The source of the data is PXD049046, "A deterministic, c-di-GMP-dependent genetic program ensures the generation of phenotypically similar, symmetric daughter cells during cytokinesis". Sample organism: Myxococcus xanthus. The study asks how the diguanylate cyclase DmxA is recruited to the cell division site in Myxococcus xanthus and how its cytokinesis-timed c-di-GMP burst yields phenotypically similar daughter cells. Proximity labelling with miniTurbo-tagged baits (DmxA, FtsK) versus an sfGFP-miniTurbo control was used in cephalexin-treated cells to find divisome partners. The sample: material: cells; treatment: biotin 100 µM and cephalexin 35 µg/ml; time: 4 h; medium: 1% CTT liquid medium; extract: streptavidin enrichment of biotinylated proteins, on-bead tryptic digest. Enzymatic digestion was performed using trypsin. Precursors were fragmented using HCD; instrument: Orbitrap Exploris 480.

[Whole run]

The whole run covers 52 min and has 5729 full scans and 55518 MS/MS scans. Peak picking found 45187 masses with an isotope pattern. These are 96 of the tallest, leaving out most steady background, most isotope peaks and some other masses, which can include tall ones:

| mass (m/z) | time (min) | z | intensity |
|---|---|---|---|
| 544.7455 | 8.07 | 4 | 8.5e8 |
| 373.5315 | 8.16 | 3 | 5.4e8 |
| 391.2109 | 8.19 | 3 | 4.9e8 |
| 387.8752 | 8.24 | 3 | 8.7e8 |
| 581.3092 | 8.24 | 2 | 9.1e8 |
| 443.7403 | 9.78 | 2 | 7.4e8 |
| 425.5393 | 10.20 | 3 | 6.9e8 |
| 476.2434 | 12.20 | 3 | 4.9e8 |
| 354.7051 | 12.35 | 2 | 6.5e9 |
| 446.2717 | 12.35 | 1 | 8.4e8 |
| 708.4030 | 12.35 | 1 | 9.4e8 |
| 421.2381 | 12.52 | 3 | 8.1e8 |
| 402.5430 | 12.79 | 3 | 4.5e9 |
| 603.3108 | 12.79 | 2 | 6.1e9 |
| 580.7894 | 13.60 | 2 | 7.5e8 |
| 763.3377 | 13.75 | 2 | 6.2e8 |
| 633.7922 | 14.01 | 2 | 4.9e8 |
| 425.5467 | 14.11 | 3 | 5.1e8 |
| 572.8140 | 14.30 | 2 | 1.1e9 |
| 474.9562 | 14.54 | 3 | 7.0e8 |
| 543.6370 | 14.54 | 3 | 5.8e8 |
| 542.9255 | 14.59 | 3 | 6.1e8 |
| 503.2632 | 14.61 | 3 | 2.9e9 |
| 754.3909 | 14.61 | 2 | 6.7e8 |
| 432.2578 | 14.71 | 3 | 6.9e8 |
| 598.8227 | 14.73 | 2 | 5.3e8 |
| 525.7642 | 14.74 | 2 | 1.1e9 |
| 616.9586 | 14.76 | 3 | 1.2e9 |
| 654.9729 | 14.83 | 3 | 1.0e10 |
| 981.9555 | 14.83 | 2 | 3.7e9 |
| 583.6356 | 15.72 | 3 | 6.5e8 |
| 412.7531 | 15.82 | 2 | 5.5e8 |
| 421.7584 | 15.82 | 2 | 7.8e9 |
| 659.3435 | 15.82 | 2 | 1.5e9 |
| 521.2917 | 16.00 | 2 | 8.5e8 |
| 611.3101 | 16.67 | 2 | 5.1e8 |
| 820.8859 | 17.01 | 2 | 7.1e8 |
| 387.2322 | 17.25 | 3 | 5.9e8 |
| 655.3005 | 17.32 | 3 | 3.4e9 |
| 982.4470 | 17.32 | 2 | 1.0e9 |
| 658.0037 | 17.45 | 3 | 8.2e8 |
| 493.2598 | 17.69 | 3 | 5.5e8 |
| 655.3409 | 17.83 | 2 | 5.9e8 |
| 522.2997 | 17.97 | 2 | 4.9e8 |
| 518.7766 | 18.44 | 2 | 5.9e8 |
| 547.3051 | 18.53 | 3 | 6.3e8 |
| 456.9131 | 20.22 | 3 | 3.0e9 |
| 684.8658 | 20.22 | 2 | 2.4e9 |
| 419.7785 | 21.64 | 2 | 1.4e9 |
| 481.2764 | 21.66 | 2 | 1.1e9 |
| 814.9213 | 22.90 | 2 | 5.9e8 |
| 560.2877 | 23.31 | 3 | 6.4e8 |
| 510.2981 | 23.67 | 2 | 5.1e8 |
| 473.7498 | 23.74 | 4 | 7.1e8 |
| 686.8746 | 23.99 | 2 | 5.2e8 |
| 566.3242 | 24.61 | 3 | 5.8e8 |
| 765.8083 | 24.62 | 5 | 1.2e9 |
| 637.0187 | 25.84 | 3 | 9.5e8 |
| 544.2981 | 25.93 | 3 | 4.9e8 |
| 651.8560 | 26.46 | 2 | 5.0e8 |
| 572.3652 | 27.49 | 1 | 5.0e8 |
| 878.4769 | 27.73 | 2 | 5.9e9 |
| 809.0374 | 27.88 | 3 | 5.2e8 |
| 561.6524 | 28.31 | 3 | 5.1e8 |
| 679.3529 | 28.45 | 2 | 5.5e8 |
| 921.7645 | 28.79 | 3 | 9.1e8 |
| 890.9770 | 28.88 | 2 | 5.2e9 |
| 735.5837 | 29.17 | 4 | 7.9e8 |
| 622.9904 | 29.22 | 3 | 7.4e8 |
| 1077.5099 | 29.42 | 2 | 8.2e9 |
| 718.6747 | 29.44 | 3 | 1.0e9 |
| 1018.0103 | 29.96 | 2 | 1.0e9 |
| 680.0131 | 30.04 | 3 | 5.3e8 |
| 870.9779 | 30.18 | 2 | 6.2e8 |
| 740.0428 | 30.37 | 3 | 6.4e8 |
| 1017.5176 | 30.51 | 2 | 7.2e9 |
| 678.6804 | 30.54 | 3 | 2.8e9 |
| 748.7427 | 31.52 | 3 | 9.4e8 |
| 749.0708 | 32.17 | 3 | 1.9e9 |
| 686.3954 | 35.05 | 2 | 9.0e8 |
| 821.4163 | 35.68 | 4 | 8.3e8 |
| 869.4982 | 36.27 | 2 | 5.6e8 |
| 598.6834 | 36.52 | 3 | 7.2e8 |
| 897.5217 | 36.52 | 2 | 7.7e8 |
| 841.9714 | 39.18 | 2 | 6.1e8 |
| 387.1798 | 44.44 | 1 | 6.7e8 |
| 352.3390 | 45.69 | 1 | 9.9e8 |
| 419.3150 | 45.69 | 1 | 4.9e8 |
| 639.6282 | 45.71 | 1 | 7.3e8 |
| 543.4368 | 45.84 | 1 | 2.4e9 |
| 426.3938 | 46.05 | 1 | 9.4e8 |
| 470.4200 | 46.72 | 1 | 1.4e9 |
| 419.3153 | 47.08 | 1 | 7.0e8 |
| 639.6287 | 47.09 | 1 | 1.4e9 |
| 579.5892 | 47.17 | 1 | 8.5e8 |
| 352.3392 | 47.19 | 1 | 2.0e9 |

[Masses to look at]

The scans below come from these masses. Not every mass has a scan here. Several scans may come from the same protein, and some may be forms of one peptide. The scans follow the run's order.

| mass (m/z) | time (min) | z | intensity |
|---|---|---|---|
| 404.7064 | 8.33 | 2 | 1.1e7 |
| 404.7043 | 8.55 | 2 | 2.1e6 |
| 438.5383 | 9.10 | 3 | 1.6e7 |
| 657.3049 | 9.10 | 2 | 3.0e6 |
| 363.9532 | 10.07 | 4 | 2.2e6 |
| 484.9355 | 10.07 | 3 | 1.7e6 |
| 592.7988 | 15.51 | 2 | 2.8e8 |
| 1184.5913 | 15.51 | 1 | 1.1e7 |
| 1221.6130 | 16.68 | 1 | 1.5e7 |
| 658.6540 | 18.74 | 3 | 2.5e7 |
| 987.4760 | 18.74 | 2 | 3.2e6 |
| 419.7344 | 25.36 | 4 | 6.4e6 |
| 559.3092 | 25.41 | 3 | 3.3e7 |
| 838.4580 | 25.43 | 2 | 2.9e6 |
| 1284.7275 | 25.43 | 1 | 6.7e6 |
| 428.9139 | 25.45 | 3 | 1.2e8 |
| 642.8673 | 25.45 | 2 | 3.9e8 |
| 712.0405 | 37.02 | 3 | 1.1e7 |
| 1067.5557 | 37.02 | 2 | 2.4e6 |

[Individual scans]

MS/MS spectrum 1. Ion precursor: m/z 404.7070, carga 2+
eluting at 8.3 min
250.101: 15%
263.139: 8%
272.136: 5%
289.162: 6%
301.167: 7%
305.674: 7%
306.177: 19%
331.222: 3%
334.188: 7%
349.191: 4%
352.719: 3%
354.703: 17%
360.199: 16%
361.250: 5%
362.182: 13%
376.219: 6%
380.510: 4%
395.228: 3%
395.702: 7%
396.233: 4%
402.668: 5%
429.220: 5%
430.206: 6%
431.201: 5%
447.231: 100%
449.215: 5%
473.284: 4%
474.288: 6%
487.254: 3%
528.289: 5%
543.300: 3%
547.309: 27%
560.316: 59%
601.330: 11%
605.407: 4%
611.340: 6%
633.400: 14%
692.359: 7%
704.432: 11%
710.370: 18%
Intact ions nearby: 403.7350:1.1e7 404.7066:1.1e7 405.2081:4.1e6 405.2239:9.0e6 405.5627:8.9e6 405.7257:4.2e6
Best match: [Gln->pyro-Glu]-QHISANR - 99%
From: Stp1/IreP family PP2C-type Ser/Thr phosphatase (HNV28_02915, A0A4Y6CC28)
Peak assignments:
250.101: 15% (unassigned)
263.139: 8% (unassigned)
272.136: 5% (y2-NH3)
289.162: 6% (y2)
301.167: 7% (unassigned)
305.674: 7% (unassigned)
306.177: 19% (unassigned)
331.222: 3% (unassigned)
334.188: 7% (a3)
349.191: 4% (y6^2)
352.719: 3% (unassigned)
354.703: 17% (unassigned)
360.199: 16% (y3)
361.250: 5% (unassigned)
362.182: 13% (b3)
376.219: 6% (unassigned)
380.510: 4% (unassigned)
395.228: 3% (unassigned)
395.702: 7% (precursor-H2O^2)
396.233: 4% (unassigned)
402.668: 5% (unassigned)
429.220: 5% (y4-H2O)
430.206: 6% (y4-NH3)
431.201: 5% (b4-H2O)
447.231: 100% (y4)
449.215: 5% (b4)
473.284: 4% (unassigned)
474.288: 6% (unassigned)
487.254: 3% (unassigned)
528.289: 5% (unassigned)
543.300: 3% (unassigned)
547.309: 27% (unassigned)
560.316: 59% (y5)
601.330: 11% (unassigned)
605.407: 4% (unassigned)
611.340: 6% (unassigned)
633.400: 14% (unassigned)
692.359: 7% (unassigned)
704.432: 11% (unassigned)
710.370: 18% (unassigned)

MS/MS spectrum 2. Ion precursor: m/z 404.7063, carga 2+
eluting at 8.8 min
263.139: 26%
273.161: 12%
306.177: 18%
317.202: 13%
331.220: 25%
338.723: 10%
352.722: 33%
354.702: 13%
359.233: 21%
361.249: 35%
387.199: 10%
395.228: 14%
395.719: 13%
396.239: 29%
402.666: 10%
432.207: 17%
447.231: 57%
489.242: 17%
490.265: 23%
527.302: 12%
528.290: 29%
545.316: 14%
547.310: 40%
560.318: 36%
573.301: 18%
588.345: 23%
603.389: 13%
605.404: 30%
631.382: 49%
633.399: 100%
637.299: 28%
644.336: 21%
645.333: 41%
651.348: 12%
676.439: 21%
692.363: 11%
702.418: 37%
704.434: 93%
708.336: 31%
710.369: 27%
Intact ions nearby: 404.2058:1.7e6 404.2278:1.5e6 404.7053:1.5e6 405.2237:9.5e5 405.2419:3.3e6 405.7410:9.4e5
Best match: [Gln->pyro-Glu]-QHISANR - 90%
From: Stp1/IreP family PP2C-type Ser/Thr phosphatase (HNV28_02915, A0A4Y6CC28)
Peak assignments:
263.139: 26% (unassigned)
273.161: 12% (unassigned)
306.177: 18% (unassigned)
317.202: 13% (unassigned)
331.220: 25% (unassigned)
338.723: 10% (unassigned)
352.722: 33% (unassigned)
354.702: 13% (unassigned)
359.233: 21% (unassigned)
361.249: 35% (unassigned)
387.199: 10% (unassigned)
395.228: 14% (unassigned)
395.719: 13% (unassigned)
396.239: 29% (unassigned)
402.666: 10% (unassigned)
432.207: 17% (unassigned)
447.231: 57% (y4)
489.242: 17% (unassigned)
490.265: 23% (unassigned)
527.302: 12% (unassigned)
528.290: 29% (unassigned)
545.316: 14% (unassigned)
547.310: 40% (unassigned)
560.318: 36% (y5)
573.301: 18% (unassigned)
588.345: 23% (unassigned)
603.389: 13% (unassigned)
605.404: 30% (unassigned)
631.382: 49% (unassigned)
633.399: 100% (unassigned)
637.299: 28% (unassigned)
644.336: 21% (unassigned)
645.333: 41% (unassigned)
651.348: 12% (unassigned)
676.439: 21% (unassigned)
692.363: 11% (unassigned)
702.418: 37% (unassigned)
704.434: 93% (unassigned)
708.336: 31% (unassigned)
710.369: 27% (unassigned)

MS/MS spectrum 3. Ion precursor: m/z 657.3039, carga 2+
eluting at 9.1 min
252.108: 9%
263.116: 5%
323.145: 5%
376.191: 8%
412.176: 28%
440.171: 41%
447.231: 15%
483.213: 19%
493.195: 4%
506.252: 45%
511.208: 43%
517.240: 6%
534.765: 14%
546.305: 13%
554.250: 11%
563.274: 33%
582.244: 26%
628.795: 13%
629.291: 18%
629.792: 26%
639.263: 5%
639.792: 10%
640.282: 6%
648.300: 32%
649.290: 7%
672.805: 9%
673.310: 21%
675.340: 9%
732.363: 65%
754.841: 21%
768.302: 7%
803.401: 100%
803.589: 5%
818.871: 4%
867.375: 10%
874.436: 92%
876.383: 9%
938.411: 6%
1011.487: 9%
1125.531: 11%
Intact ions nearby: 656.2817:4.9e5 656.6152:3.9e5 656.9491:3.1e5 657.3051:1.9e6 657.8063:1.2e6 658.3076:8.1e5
Best match: GMGGHAAGEVASNR - 99%
From: Stp1/IreP family PP2C-type Ser/Thr phosphatase (HNV28_02915, A0A4Y6CC28)
Peak assignments:
252.108: 9% (int. GGH)
263.116: 5% (unassigned)
323.145: 5% (int. GGHA)
376.191: 8% (y3)
412.176: 28% (a5)
440.171: 41% (b5)
447.231: 15% (y4)
483.213: 19% (a6)
493.195: 4% (b6-H2O)
506.252: 45% (y10^2)
511.208: 43% (b6)
517.240: 6% (unassigned)
534.765: 14% (y11^2)
546.305: 13% (y5)
554.250: 11% (a7)
563.274: 33% (y12^2)
582.244: 26% (b7)
628.795: 13% (y13^2)
629.291: 18% (y13^2 isotope)
629.792: 26% (y13^2 2nd isotope)
639.263: 5% (b8)
639.792: 10% (unassigned)
640.282: 6% (unassigned)
648.300: 32% (precursor-H2O^2)
649.290: 7% (unassigned)
672.805: 9% (unassigned)
673.310: 21% (unassigned)
675.340: 9% (y6)
732.363: 65% (y7)
754.841: 21% (unassigned)
768.302: 7% (b9)
803.401: 100% (y8)
803.589: 5% (unassigned)
818.871: 4% (unassigned)
867.375: 10% (b10)
874.436: 92% (y9)
876.383: 9% (unassigned)
938.411: 6% (b11)
1011.487: 9% (y10)
1125.531: 11% (y12)

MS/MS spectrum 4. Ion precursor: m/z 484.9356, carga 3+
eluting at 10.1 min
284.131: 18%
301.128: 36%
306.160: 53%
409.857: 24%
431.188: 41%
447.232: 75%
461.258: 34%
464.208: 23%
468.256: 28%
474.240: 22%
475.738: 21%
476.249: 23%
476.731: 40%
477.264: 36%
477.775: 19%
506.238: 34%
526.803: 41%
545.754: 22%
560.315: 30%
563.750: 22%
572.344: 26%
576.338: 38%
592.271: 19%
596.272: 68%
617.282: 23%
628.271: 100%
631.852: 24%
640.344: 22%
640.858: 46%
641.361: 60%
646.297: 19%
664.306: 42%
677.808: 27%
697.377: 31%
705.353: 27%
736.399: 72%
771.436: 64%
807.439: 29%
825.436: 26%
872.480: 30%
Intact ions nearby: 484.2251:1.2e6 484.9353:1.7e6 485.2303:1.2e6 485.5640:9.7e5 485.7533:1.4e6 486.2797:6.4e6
Best match: ATEVVKQHISANR - 99%
From: Stp1/IreP family PP2C-type Ser/Thr phosphatase (HNV28_02915, A0A4Y6CC28)
Peak assignments:
284.131: 18% (unassigned)
301.128: 36% (unassigned)
306.160: 53% (unassigned)
409.857: 24% (unassigned)
431.188: 41% (unassigned)
447.232: 75% (y4)
461.258: 34% (y12^3)
464.208: 23% (unassigned)
468.256: 28% (unassigned)
474.240: 22% (unassigned)
475.738: 21% (unassigned)
476.249: 23% (unassigned)
476.731: 40% (unassigned)
477.264: 36% (y8^2)
477.775: 19% (unassigned)
506.238: 34% (unassigned)
526.803: 41% (y9^2)
545.754: 22% (unassigned)
560.315: 30% (y5)
563.750: 22% (unassigned)
572.344: 26% (unassigned)
576.338: 38% (y10^2)
592.271: 19% (unassigned)
596.272: 68% (unassigned)
617.282: 23% (unassigned)
628.271: 100% (unassigned)
631.852: 24% (y11-H2O^2)
640.344: 22% (unassigned)
640.858: 46% (y11^2)
641.361: 60% (y11^2 isotope)
646.297: 19% (unassigned)
664.306: 42% (unassigned)
677.808: 27% (unassigned)
697.377: 31% (y6)
705.353: 27% (unassigned)
736.399: 72% (unassigned)
771.436: 64% (unassigned)
807.439: 29% (unassigned)
825.436: 26% (y7)
872.480: 30% (unassigned)

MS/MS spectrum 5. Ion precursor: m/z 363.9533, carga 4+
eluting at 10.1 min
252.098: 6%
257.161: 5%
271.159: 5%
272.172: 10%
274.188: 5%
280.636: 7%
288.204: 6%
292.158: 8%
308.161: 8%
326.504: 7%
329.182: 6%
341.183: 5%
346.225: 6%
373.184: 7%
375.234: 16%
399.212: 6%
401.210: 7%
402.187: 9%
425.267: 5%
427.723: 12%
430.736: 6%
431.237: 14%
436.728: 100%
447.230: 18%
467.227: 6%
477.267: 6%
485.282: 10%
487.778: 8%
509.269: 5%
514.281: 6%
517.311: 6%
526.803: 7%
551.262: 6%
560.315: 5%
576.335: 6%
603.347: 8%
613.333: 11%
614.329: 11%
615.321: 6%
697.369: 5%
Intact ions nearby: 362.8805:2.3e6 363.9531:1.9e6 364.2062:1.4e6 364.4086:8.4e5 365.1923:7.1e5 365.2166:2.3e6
Same neutral mass as scan 4, in a different charge state and at about the same time. Shared peaks include that scan's y4, y5, y6, y8^2, y9^2 and y10^2.
Best match: ATEVVKQHISANR - 90%
From: Stp1/IreP family PP2C-type Ser/Thr phosphatase (HNV28_02915, A0A4Y6CC28)
Peak assignments:
252.098: 6% (unassigned)
257.161: 5% (unassigned)
271.159: 5% (unassigned)
272.172: 10% (unassigned)
274.188: 5% (unassigned)
280.636: 7% (unassigned)
288.204: 6% (unassigned)
292.158: 8% (unassigned)
308.161: 8% (unassigned)
326.504: 7% (unassigned)
329.182: 6% (unassigned)
341.183: 5% (unassigned)
346.225: 6% (unassigned)
373.184: 7% (unassigned)
375.234: 16% (unassigned)
399.212: 6% (unassigned)
401.210: 7% (unassigned)
402.187: 9% (unassigned)
425.267: 5% (unassigned)
427.723: 12% (unassigned)
430.736: 6% (unassigned)
431.237: 14% (unassigned)
436.728: 100% (unassigned)
447.230: 18% (y4)
467.227: 6% (unassigned)
477.267: 6% (y8^2)
485.282: 10% (unassigned)
487.778: 8% (unassigned)
509.269: 5% (unassigned)
514.281: 6% (unassigned)
517.311: 6% (unassigned)
526.803: 7% (y9^2)
551.262: 6% (unassigned)
560.315: 5% (y5)
576.335: 6% (y10^2)
603.347: 8% (unassigned)
613.333: 11% (unassigned)
614.329: 11% (unassigned)
615.321: 6% (unassigned)
697.369: 5% (y6)

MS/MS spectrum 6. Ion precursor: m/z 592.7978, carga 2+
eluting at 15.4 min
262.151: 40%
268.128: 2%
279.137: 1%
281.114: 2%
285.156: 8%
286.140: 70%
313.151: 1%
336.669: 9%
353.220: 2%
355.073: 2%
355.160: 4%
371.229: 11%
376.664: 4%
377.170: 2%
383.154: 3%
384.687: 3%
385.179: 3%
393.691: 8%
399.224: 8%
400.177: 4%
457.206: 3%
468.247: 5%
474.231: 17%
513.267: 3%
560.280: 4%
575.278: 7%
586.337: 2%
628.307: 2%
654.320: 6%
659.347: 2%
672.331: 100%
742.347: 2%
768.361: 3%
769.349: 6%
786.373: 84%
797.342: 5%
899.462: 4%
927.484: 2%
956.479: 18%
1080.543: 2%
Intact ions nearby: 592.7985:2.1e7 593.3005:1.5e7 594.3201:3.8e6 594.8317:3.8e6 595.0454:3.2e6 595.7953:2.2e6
Best match: DLGINPTPDSR - 99%
From: Stp1/IreP family PP2C-type Ser/Thr phosphatase (HNV28_02915, A0A4Y6CC28)
Peak assignments:
262.151: 40% (y2)
268.128: 2% (b3-H2O)
279.137: 1% (y5-H2O^2)
281.114: 2% (unassigned)
285.156: 8% (int. GIN)
286.140: 70% (b3)
313.151: 1% (int. NPT)
336.669: 9% (y6^2)
353.220: 2% (unassigned)
355.073: 2% (unassigned)
355.160: 4% (unassigned)
371.229: 11% (a4)
376.664: 4% (unassigned)
377.170: 2% (unassigned)
383.154: 3% (unassigned)
384.687: 3% (y7-H2O^2)
385.179: 3% (y7-NH3^2)
393.691: 8% (y7^2)
399.224: 8% (b4)
400.177: 4% (unassigned)
457.206: 3% (y4-NH3)
468.247: 5% (unassigned)
474.231: 17% (y4)
513.267: 3% (b5)
560.280: 4% (unassigned)
575.278: 7% (y5)
586.337: 2% (unassigned)
628.307: 2% (unassigned)
654.320: 6% (y6-H2O)
659.347: 2% (unassigned)
672.331: 100% (y6)
742.347: 2% (unassigned)
768.361: 3% (y7-H2O)
769.349: 6% (y7-NH3)
786.373: 84% (y7)
797.342: 5% (unassigned)
899.462: 4% (y8)
927.484: 2% (unassigned)
956.479: 18% (y9)
1080.543: 2% (unassigned)

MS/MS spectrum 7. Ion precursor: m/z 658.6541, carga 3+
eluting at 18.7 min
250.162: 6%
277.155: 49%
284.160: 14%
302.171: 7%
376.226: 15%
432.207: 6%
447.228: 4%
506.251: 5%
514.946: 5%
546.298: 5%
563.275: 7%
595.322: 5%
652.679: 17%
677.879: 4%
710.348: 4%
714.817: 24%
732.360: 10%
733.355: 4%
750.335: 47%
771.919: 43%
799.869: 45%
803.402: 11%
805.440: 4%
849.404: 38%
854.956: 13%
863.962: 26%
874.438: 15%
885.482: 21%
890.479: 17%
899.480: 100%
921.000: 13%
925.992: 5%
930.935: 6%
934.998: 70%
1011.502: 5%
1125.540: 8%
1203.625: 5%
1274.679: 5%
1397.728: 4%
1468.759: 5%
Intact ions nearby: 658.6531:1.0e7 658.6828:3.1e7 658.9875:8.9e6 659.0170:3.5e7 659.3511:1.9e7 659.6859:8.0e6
Relative to scan 3, this peptide measures about 660.35 Da heavier. The peaks in common include that scan's y5, y7, y8, y9, y10, y10^2, y12 and y12^2.
Best match: LYVVADGMGGHAAGEVASNR - 99%
From: Stp1/IreP family PP2C-type Ser/Thr phosphatase (HNV28_02915, A0A4Y6CC28)
Peak assignments:
250.162: 6% (unassigned)
277.155: 49% (b2)
284.160: 14% (unassigned)
302.171: 7% (unassigned)
376.226: 15% (b3)
432.207: 6% (unassigned)
447.228: 4% (y4)
506.251: 5% (y10^2)
514.946: 5% (unassigned)
546.298: 5% (y5)
563.275: 7% (y12^2)
595.322: 5% (unassigned)
652.679: 17% (unassigned)
677.879: 4% (unassigned)
710.348: 4% (unassigned)
714.817: 24% (y15^2)
732.360: 10% (y7)
733.355: 4% (unassigned)
750.335: 47% (y16^2)
771.919: 43% (unassigned)
799.869: 45% (unassigned)
803.402: 11% (y8)
805.440: 4% (unassigned)
849.404: 38% (b8)
854.956: 13% (unassigned)
863.962: 26% (unassigned)
874.438: 15% (y9)
885.482: 21% (unassigned)
890.479: 17% (unassigned)
899.480: 100% (unassigned)
921.000: 13% (unassigned)
925.992: 5% (unassigned)
930.935: 6% (y19^2)
934.998: 70% (unassigned)
1011.502: 5% (y10)
1125.540: 8% (y12)
1203.625: 5% (unassigned)
1274.679: 5% (unassigned)
1397.728: 4% (unassigned)
1468.759: 5% (unassigned)

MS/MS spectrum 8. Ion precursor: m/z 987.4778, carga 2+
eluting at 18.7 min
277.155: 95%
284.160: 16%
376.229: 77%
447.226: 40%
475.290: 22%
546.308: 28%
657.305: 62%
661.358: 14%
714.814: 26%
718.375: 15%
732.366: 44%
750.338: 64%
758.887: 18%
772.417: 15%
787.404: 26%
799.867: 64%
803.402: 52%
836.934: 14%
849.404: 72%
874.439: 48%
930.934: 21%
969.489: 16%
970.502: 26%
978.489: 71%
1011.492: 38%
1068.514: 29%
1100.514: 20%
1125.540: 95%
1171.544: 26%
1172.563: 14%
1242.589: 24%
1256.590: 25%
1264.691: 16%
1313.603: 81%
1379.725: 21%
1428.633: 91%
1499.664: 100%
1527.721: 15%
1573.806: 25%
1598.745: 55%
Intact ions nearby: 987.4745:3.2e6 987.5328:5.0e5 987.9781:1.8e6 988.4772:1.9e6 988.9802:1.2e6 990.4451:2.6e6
Same neutral mass as scan 7, in a different charge state and at about the same time. Shared peaks include that scan's y7, y8, y9, y10, y12, y15^2, y16^2 and y19^2.
Best match: LYVVADGMGGHAAGEVASNR - 99%
From: Stp1/IreP family PP2C-type Ser/Thr phosphatase (HNV28_02915, A0A4Y6CC28)
Peak assignments:
277.155: 95% (b2)
284.160: 16% (unassigned)
376.229: 77% (b3)
447.226: 40% (y4)
475.290: 22% (b4)
546.308: 28% (y5)
657.305: 62% (y14^2)
661.358: 14% (b6)
714.814: 26% (y15^2)
718.375: 15% (b7)
732.366: 44% (y7)
750.338: 64% (y16^2)
758.887: 18% (unassigned)
772.417: 15% (unassigned)
787.404: 26% (unassigned)
799.867: 64% (y17^2)
803.402: 52% (y8)
836.934: 14% (unassigned)
849.404: 72% (b8)
874.439: 48% (y9)
930.934: 21% (y19^2)
969.489: 16% (unassigned)
970.502: 26% (unassigned)
978.489: 71% (precursor-H2O^2)
1011.492: 38% (y10)
1068.514: 29% (y11)
1100.514: 20% (b11)
1125.540: 95% (y12)
1171.544: 26% (b12)
1172.563: 14% (unassigned)
1242.589: 24% (b13)
1256.590: 25% (y13)
1264.691: 16% (unassigned)
1313.603: 81% (y14)
1379.725: 21% (unassigned)
1428.633: 91% (b15)
1499.664: 100% (y16)
1527.721: 15% (b16)
1573.806: 25% (unassigned)
1598.745: 55% (b17)

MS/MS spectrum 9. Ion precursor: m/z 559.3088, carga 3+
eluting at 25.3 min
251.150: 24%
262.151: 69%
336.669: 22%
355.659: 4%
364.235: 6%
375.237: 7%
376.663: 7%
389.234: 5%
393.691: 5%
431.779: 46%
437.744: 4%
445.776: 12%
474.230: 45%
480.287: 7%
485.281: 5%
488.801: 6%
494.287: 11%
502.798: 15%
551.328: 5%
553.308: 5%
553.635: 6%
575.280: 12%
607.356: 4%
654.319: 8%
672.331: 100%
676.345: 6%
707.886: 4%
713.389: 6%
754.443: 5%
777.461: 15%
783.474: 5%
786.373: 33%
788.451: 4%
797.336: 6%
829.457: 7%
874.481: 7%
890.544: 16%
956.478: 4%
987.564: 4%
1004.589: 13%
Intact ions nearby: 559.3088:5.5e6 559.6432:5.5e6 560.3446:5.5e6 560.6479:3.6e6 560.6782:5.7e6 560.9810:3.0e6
Against scan 6, the neutral mass is about 491.32 Da heavier. The peaks in common include that scan's y2, y4, y5, y6, y6^2, y7, y7^2 and y9. Moved by the same mass: scan 6's b3 to 777.46 (b7 here), b4 to 890.54 (b8 here), b5 to 1004.59 (b9 here).
Best match: HLLKDLGINPTPDSR - 99%
From: Stp1/IreP family PP2C-type Ser/Thr phosphatase (HNV28_02915, A0A4Y6CC28)
Peak assignments:
251.150: 24% (b2)
262.151: 69% (y2)
336.669: 22% (y6^2)
355.659: 4% (unassigned)
364.235: 6% (b3)
375.237: 7% (unassigned)
376.663: 7% (unassigned)
389.234: 5% (b7^2)
393.691: 5% (y7^2)
431.779: 46% (unassigned)
437.744: 4% (unassigned)
445.776: 12% (b8^2)
474.230: 45% (y4)
480.287: 7% (unassigned)
485.281: 5% (unassigned)
488.801: 6% (unassigned)
494.287: 11% (b9-NH3^2)
502.798: 15% (b9^2)
551.328: 5% (b10^2)
553.308: 5% (precursor-H2O^3)
553.635: 6% (precursor-NH3^3)
575.280: 12% (y5)
607.356: 4% (b5)
654.319: 8% (y6-H2O)
672.331: 100% (y6)
676.345: 6% (unassigned)
707.886: 4% (b13^2)
713.389: 6% (y13^2)
754.443: 5% (unassigned)
777.461: 15% (b7)
783.474: 5% (unassigned)
786.373: 33% (y7)
788.451: 4% (unassigned)
797.336: 6% (unassigned)
829.457: 7% (unassigned)
874.481: 7% (unassigned)
890.544: 16% (b8)
956.478: 4% (y9)
987.564: 4% (b9-NH3)
1004.589: 13% (b9)

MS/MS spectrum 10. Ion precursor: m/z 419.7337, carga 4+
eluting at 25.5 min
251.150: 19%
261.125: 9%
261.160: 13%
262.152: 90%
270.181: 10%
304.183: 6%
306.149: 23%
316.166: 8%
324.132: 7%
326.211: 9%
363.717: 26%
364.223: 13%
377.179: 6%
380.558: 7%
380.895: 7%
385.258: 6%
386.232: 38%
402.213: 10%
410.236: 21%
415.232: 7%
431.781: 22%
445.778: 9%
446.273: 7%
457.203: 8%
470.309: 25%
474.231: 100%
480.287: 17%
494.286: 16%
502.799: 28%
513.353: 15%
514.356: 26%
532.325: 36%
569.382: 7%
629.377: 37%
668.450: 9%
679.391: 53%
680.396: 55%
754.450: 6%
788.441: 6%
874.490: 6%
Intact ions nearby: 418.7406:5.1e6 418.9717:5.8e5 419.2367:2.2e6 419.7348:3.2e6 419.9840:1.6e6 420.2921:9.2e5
The same neutral mass as scan 9, at another charge and at about the same time. The peaks in common include scan 9's b2, b8^2, b9^2, y2 and y4.
Best match: HLLKDLGINPTPDSR - 99%
From: Stp1/IreP family PP2C-type Ser/Thr phosphatase (HNV28_02915, A0A4Y6CC28)
Peak assignments:
251.150: 19% (b2)
261.125: 9% (unassigned)
261.160: 13% (unassigned)
262.152: 90% (y2)
270.181: 10% (unassigned)
304.183: 6% (b5^2)
306.149: 23% (unassigned)
316.166: 8% (unassigned)
324.132: 7% (unassigned)
326.211: 9% (unassigned)
363.717: 26% (unassigned)
364.223: 13% (unassigned)
377.179: 6% (y3)
380.558: 7% (unassigned)
380.895: 7% (unassigned)
385.258: 6% (unassigned)
386.232: 38% (unassigned)
402.213: 10% (unassigned)
410.236: 21% (unassigned)
415.232: 7% (precursor-H2O^4)
431.781: 22% (unassigned)
445.778: 9% (b8^2)
446.273: 7% (unassigned)
457.203: 8% (y4-NH3)
470.309: 25% (unassigned)
474.231: 100% (y4)
480.287: 17% (unassigned)
494.286: 16% (b9-NH3^2)
502.799: 28% (b9^2)
513.353: 15% (unassigned)
514.356: 26% (unassigned)
532.325: 36% (unassigned)
569.382: 7% (unassigned)
629.377: 37% (unassigned)
668.450: 9% (unassigned)
679.391: 53% (unassigned)
680.396: 55% (unassigned)
754.450: 6% (unassigned)
788.441: 6% (unassigned)
874.490: 6% (unassigned)

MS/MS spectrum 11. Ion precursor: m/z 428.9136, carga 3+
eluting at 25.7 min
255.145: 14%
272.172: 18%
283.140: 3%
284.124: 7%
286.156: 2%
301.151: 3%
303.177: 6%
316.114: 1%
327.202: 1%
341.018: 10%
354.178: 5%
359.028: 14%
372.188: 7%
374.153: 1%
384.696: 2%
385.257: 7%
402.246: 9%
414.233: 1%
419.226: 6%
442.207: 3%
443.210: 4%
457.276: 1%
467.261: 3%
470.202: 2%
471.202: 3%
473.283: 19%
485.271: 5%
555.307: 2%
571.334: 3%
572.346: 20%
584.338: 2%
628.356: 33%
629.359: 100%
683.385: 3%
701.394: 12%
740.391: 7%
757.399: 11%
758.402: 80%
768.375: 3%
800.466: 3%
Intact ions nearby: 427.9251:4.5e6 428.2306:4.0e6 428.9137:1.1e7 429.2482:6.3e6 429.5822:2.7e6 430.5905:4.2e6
Best match: SAAAALVEVAVQR - 99%
From: Stp1/IreP family PP2C-type Ser/Thr phosphatase (HNV28_02915, A0A4Y6CC28)
Peak assignments:
255.145: 14% (unassigned)
272.172: 18% (unassigned)
283.140: 3% (b4-H2O)
284.124: 7% (unassigned)
286.156: 2% (unassigned)
301.151: 3% (b4)
303.177: 6% (y2)
316.114: 1% (unassigned)
327.202: 1% (int. AAAL)
341.018: 10% (unassigned)
354.178: 5% (b5-H2O)
359.028: 14% (unassigned)
372.188: 7% (b5)
374.153: 1% (unassigned)
384.696: 2% (unassigned)
385.257: 7% (unassigned)
402.246: 9% (y3)
414.233: 1% (unassigned)
419.226: 6% (unassigned)
442.207: 3% (unassigned)
443.210: 4% (unassigned)
457.276: 1% (y8^2)
467.261: 3% (b6-H2O)
470.202: 2% (unassigned)
471.202: 3% (unassigned)
473.283: 19% (y4)
485.271: 5% (b6)
555.307: 2% (unassigned)
571.334: 3% (unassigned)
572.346: 20% (y5)
584.338: 2% (b7)
628.356: 33% (unassigned)
629.359: 100% (unassigned)
683.385: 3% (y6-H2O)
701.394: 12% (y6)
740.391: 7% (unassigned)
757.399: 11% (unassigned)
758.402: 80% (unassigned)
768.375: 3% (unassigned)
800.466: 3% (y7)

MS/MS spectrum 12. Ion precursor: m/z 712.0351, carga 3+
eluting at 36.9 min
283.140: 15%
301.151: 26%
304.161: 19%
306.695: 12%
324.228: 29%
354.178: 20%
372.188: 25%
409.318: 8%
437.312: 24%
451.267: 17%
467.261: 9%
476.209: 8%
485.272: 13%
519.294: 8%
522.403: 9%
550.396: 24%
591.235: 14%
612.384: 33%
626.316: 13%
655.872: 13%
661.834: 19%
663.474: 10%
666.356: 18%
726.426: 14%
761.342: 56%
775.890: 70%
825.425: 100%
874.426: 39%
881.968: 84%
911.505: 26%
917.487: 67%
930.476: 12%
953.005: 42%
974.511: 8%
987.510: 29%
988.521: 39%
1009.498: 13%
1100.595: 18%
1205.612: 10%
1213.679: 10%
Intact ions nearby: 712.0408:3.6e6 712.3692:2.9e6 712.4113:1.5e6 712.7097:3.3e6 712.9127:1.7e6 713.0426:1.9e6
Relative to scan 11, the neutral mass is about 849.36 Da heavier. Recurring here: that scan's b4, b5 and b6. Moved by the same mass, divided by the ion's charge: scan 11's y8^2 to 881.97 (y15^2 here).
Best match: SAAAALVEVAVQRAC[Carbamidomethyl]ADIYR - 90%
From: Stp1/IreP family PP2C-type Ser/Thr phosphatase (HNV28_02915, A0A4Y6CC28)
Peak assignments:
283.140: 15% (b4-H2O)
301.151: 26% (b4)
304.161: 19% (unassigned)
306.695: 12% (unassigned)
324.228: 29% (unassigned)
354.178: 20% (b5-H2O)
372.188: 25% (b5)
409.318: 8% (unassigned)
437.312: 24% (unassigned)
451.267: 17% (y3)
467.261: 9% (b6-H2O)
476.209: 8% (unassigned)
485.272: 13% (b6)
519.294: 8% (unassigned)
522.403: 9% (unassigned)
550.396: 24% (unassigned)
591.235: 14% (unassigned)
612.384: 33% (unassigned)
626.316: 13% (y10^2)
655.872: 13% (unassigned)
661.834: 19% (y11^2)
663.474: 10% (unassigned)
666.356: 18% (unassigned)
726.426: 14% (unassigned)
761.342: 56% (unassigned)
775.890: 70% (y13^2)
825.425: 100% (y14^2)
874.426: 39% (unassigned)
881.968: 84% (y15^2)
911.505: 26% (unassigned)
917.487: 67% (y16^2)
930.476: 12% (unassigned)
953.005: 42% (y17^2)
974.511: 8% (unassigned)
987.510: 29% (unassigned)
988.521: 39% (y18^2)
1009.498: 13% (unassigned)
1100.595: 18% (unassigned)
1205.612: 10% (unassigned)
1213.679: 10% (unassigned)
Probable co-eluting peptide: LPLLLLGLNGDER, charge 2, m/z 711.92; its peaks: 304.16 (y2); 324.23 (b3); 437.31 (b4); 476.21 (y4); 550.40 (b5)

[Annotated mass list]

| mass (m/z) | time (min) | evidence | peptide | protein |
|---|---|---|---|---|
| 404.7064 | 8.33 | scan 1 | [Gln->pyro-Glu]-QHISANR | Stp1/IreP family PP2C-type Ser/Thr phosphatase (A0A4Y6CC28) |
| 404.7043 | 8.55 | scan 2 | [Gln->pyro-Glu]-QHISANR | Stp1/IreP family PP2C-type Ser/Thr phosphatase (A0A4Y6CC28) |
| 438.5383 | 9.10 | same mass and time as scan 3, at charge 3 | GMGGHAAGEVASNR | Stp1/IreP family PP2C-type Ser/Thr phosphatase (A0A4Y6CC28) |
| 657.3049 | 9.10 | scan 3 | GMGGHAAGEVASNR | Stp1/IreP family PP2C-type Ser/Thr phosphatase (A0A4Y6CC28) |
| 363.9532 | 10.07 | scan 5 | ATEVVKQHISANR | Stp1/IreP family PP2C-type Ser/Thr phosphatase (A0A4Y6CC28) |
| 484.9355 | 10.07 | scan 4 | ATEVVKQHISANR | Stp1/IreP family PP2C-type Ser/Thr phosphatase (A0A4Y6CC28) |
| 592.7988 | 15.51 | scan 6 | DLGINPTPDSR | Stp1/IreP family PP2C-type Ser/Thr phosphatase (A0A4Y6CC28) |
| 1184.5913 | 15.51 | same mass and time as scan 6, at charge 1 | DLGINPTPDSR | Stp1/IreP family PP2C-type Ser/Thr phosphatase (A0A4Y6CC28) |
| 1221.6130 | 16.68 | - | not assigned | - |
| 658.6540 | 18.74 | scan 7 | LYVVADGMGGHAAGEVASNR | Stp1/IreP family PP2C-type Ser/Thr phosphatase (A0A4Y6CC28) |
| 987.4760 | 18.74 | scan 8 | LYVVADGMGGHAAGEVASNR | Stp1/IreP family PP2C-type Ser/Thr phosphatase (A0A4Y6CC28) |
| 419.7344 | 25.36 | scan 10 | HLLKDLGINPTPDSR | Stp1/IreP family PP2C-type Ser/Thr phosphatase (A0A4Y6CC28) |
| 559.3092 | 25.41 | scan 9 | HLLKDLGINPTPDSR | Stp1/IreP family PP2C-type Ser/Thr phosphatase (A0A4Y6CC28) |
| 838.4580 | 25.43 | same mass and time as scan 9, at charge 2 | HLLKDLGINPTPDSR | Stp1/IreP family PP2C-type Ser/Thr phosphatase (A0A4Y6CC28) |
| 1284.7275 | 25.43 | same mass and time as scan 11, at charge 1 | SAAAALVEVAVQR | Stp1/IreP family PP2C-type Ser/Thr phosphatase (A0A4Y6CC28) |
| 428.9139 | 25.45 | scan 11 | SAAAALVEVAVQR | Stp1/IreP family PP2C-type Ser/Thr phosphatase (A0A4Y6CC28) |
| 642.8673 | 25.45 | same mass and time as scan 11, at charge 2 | SAAAALVEVAVQR | Stp1/IreP family PP2C-type Ser/Thr phosphatase (A0A4Y6CC28) |
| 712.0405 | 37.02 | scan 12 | SAAAALVEVAVQRAC[Carbamidomethyl]ADIYR | Stp1/IreP family PP2C-type Ser/Thr phosphatase (A0A4Y6CC28) |
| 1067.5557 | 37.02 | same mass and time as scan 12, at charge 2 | SAAAALVEVAVQRAC[Carbamidomethyl]ADIYR | Stp1/IreP family PP2C-type Ser/Thr phosphatase (A0A4Y6CC28) |

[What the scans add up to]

- Scans 1, 2, 3, 4, 5, 6, 7, 8, 9, 10, 11 and 12: 8 peptides of Stp1/IreP family PP2C-type Ser/Thr phosphatase (HNV28_02915, A0A4Y6CC28). These scans cover residues 35-102 of its 427 residues.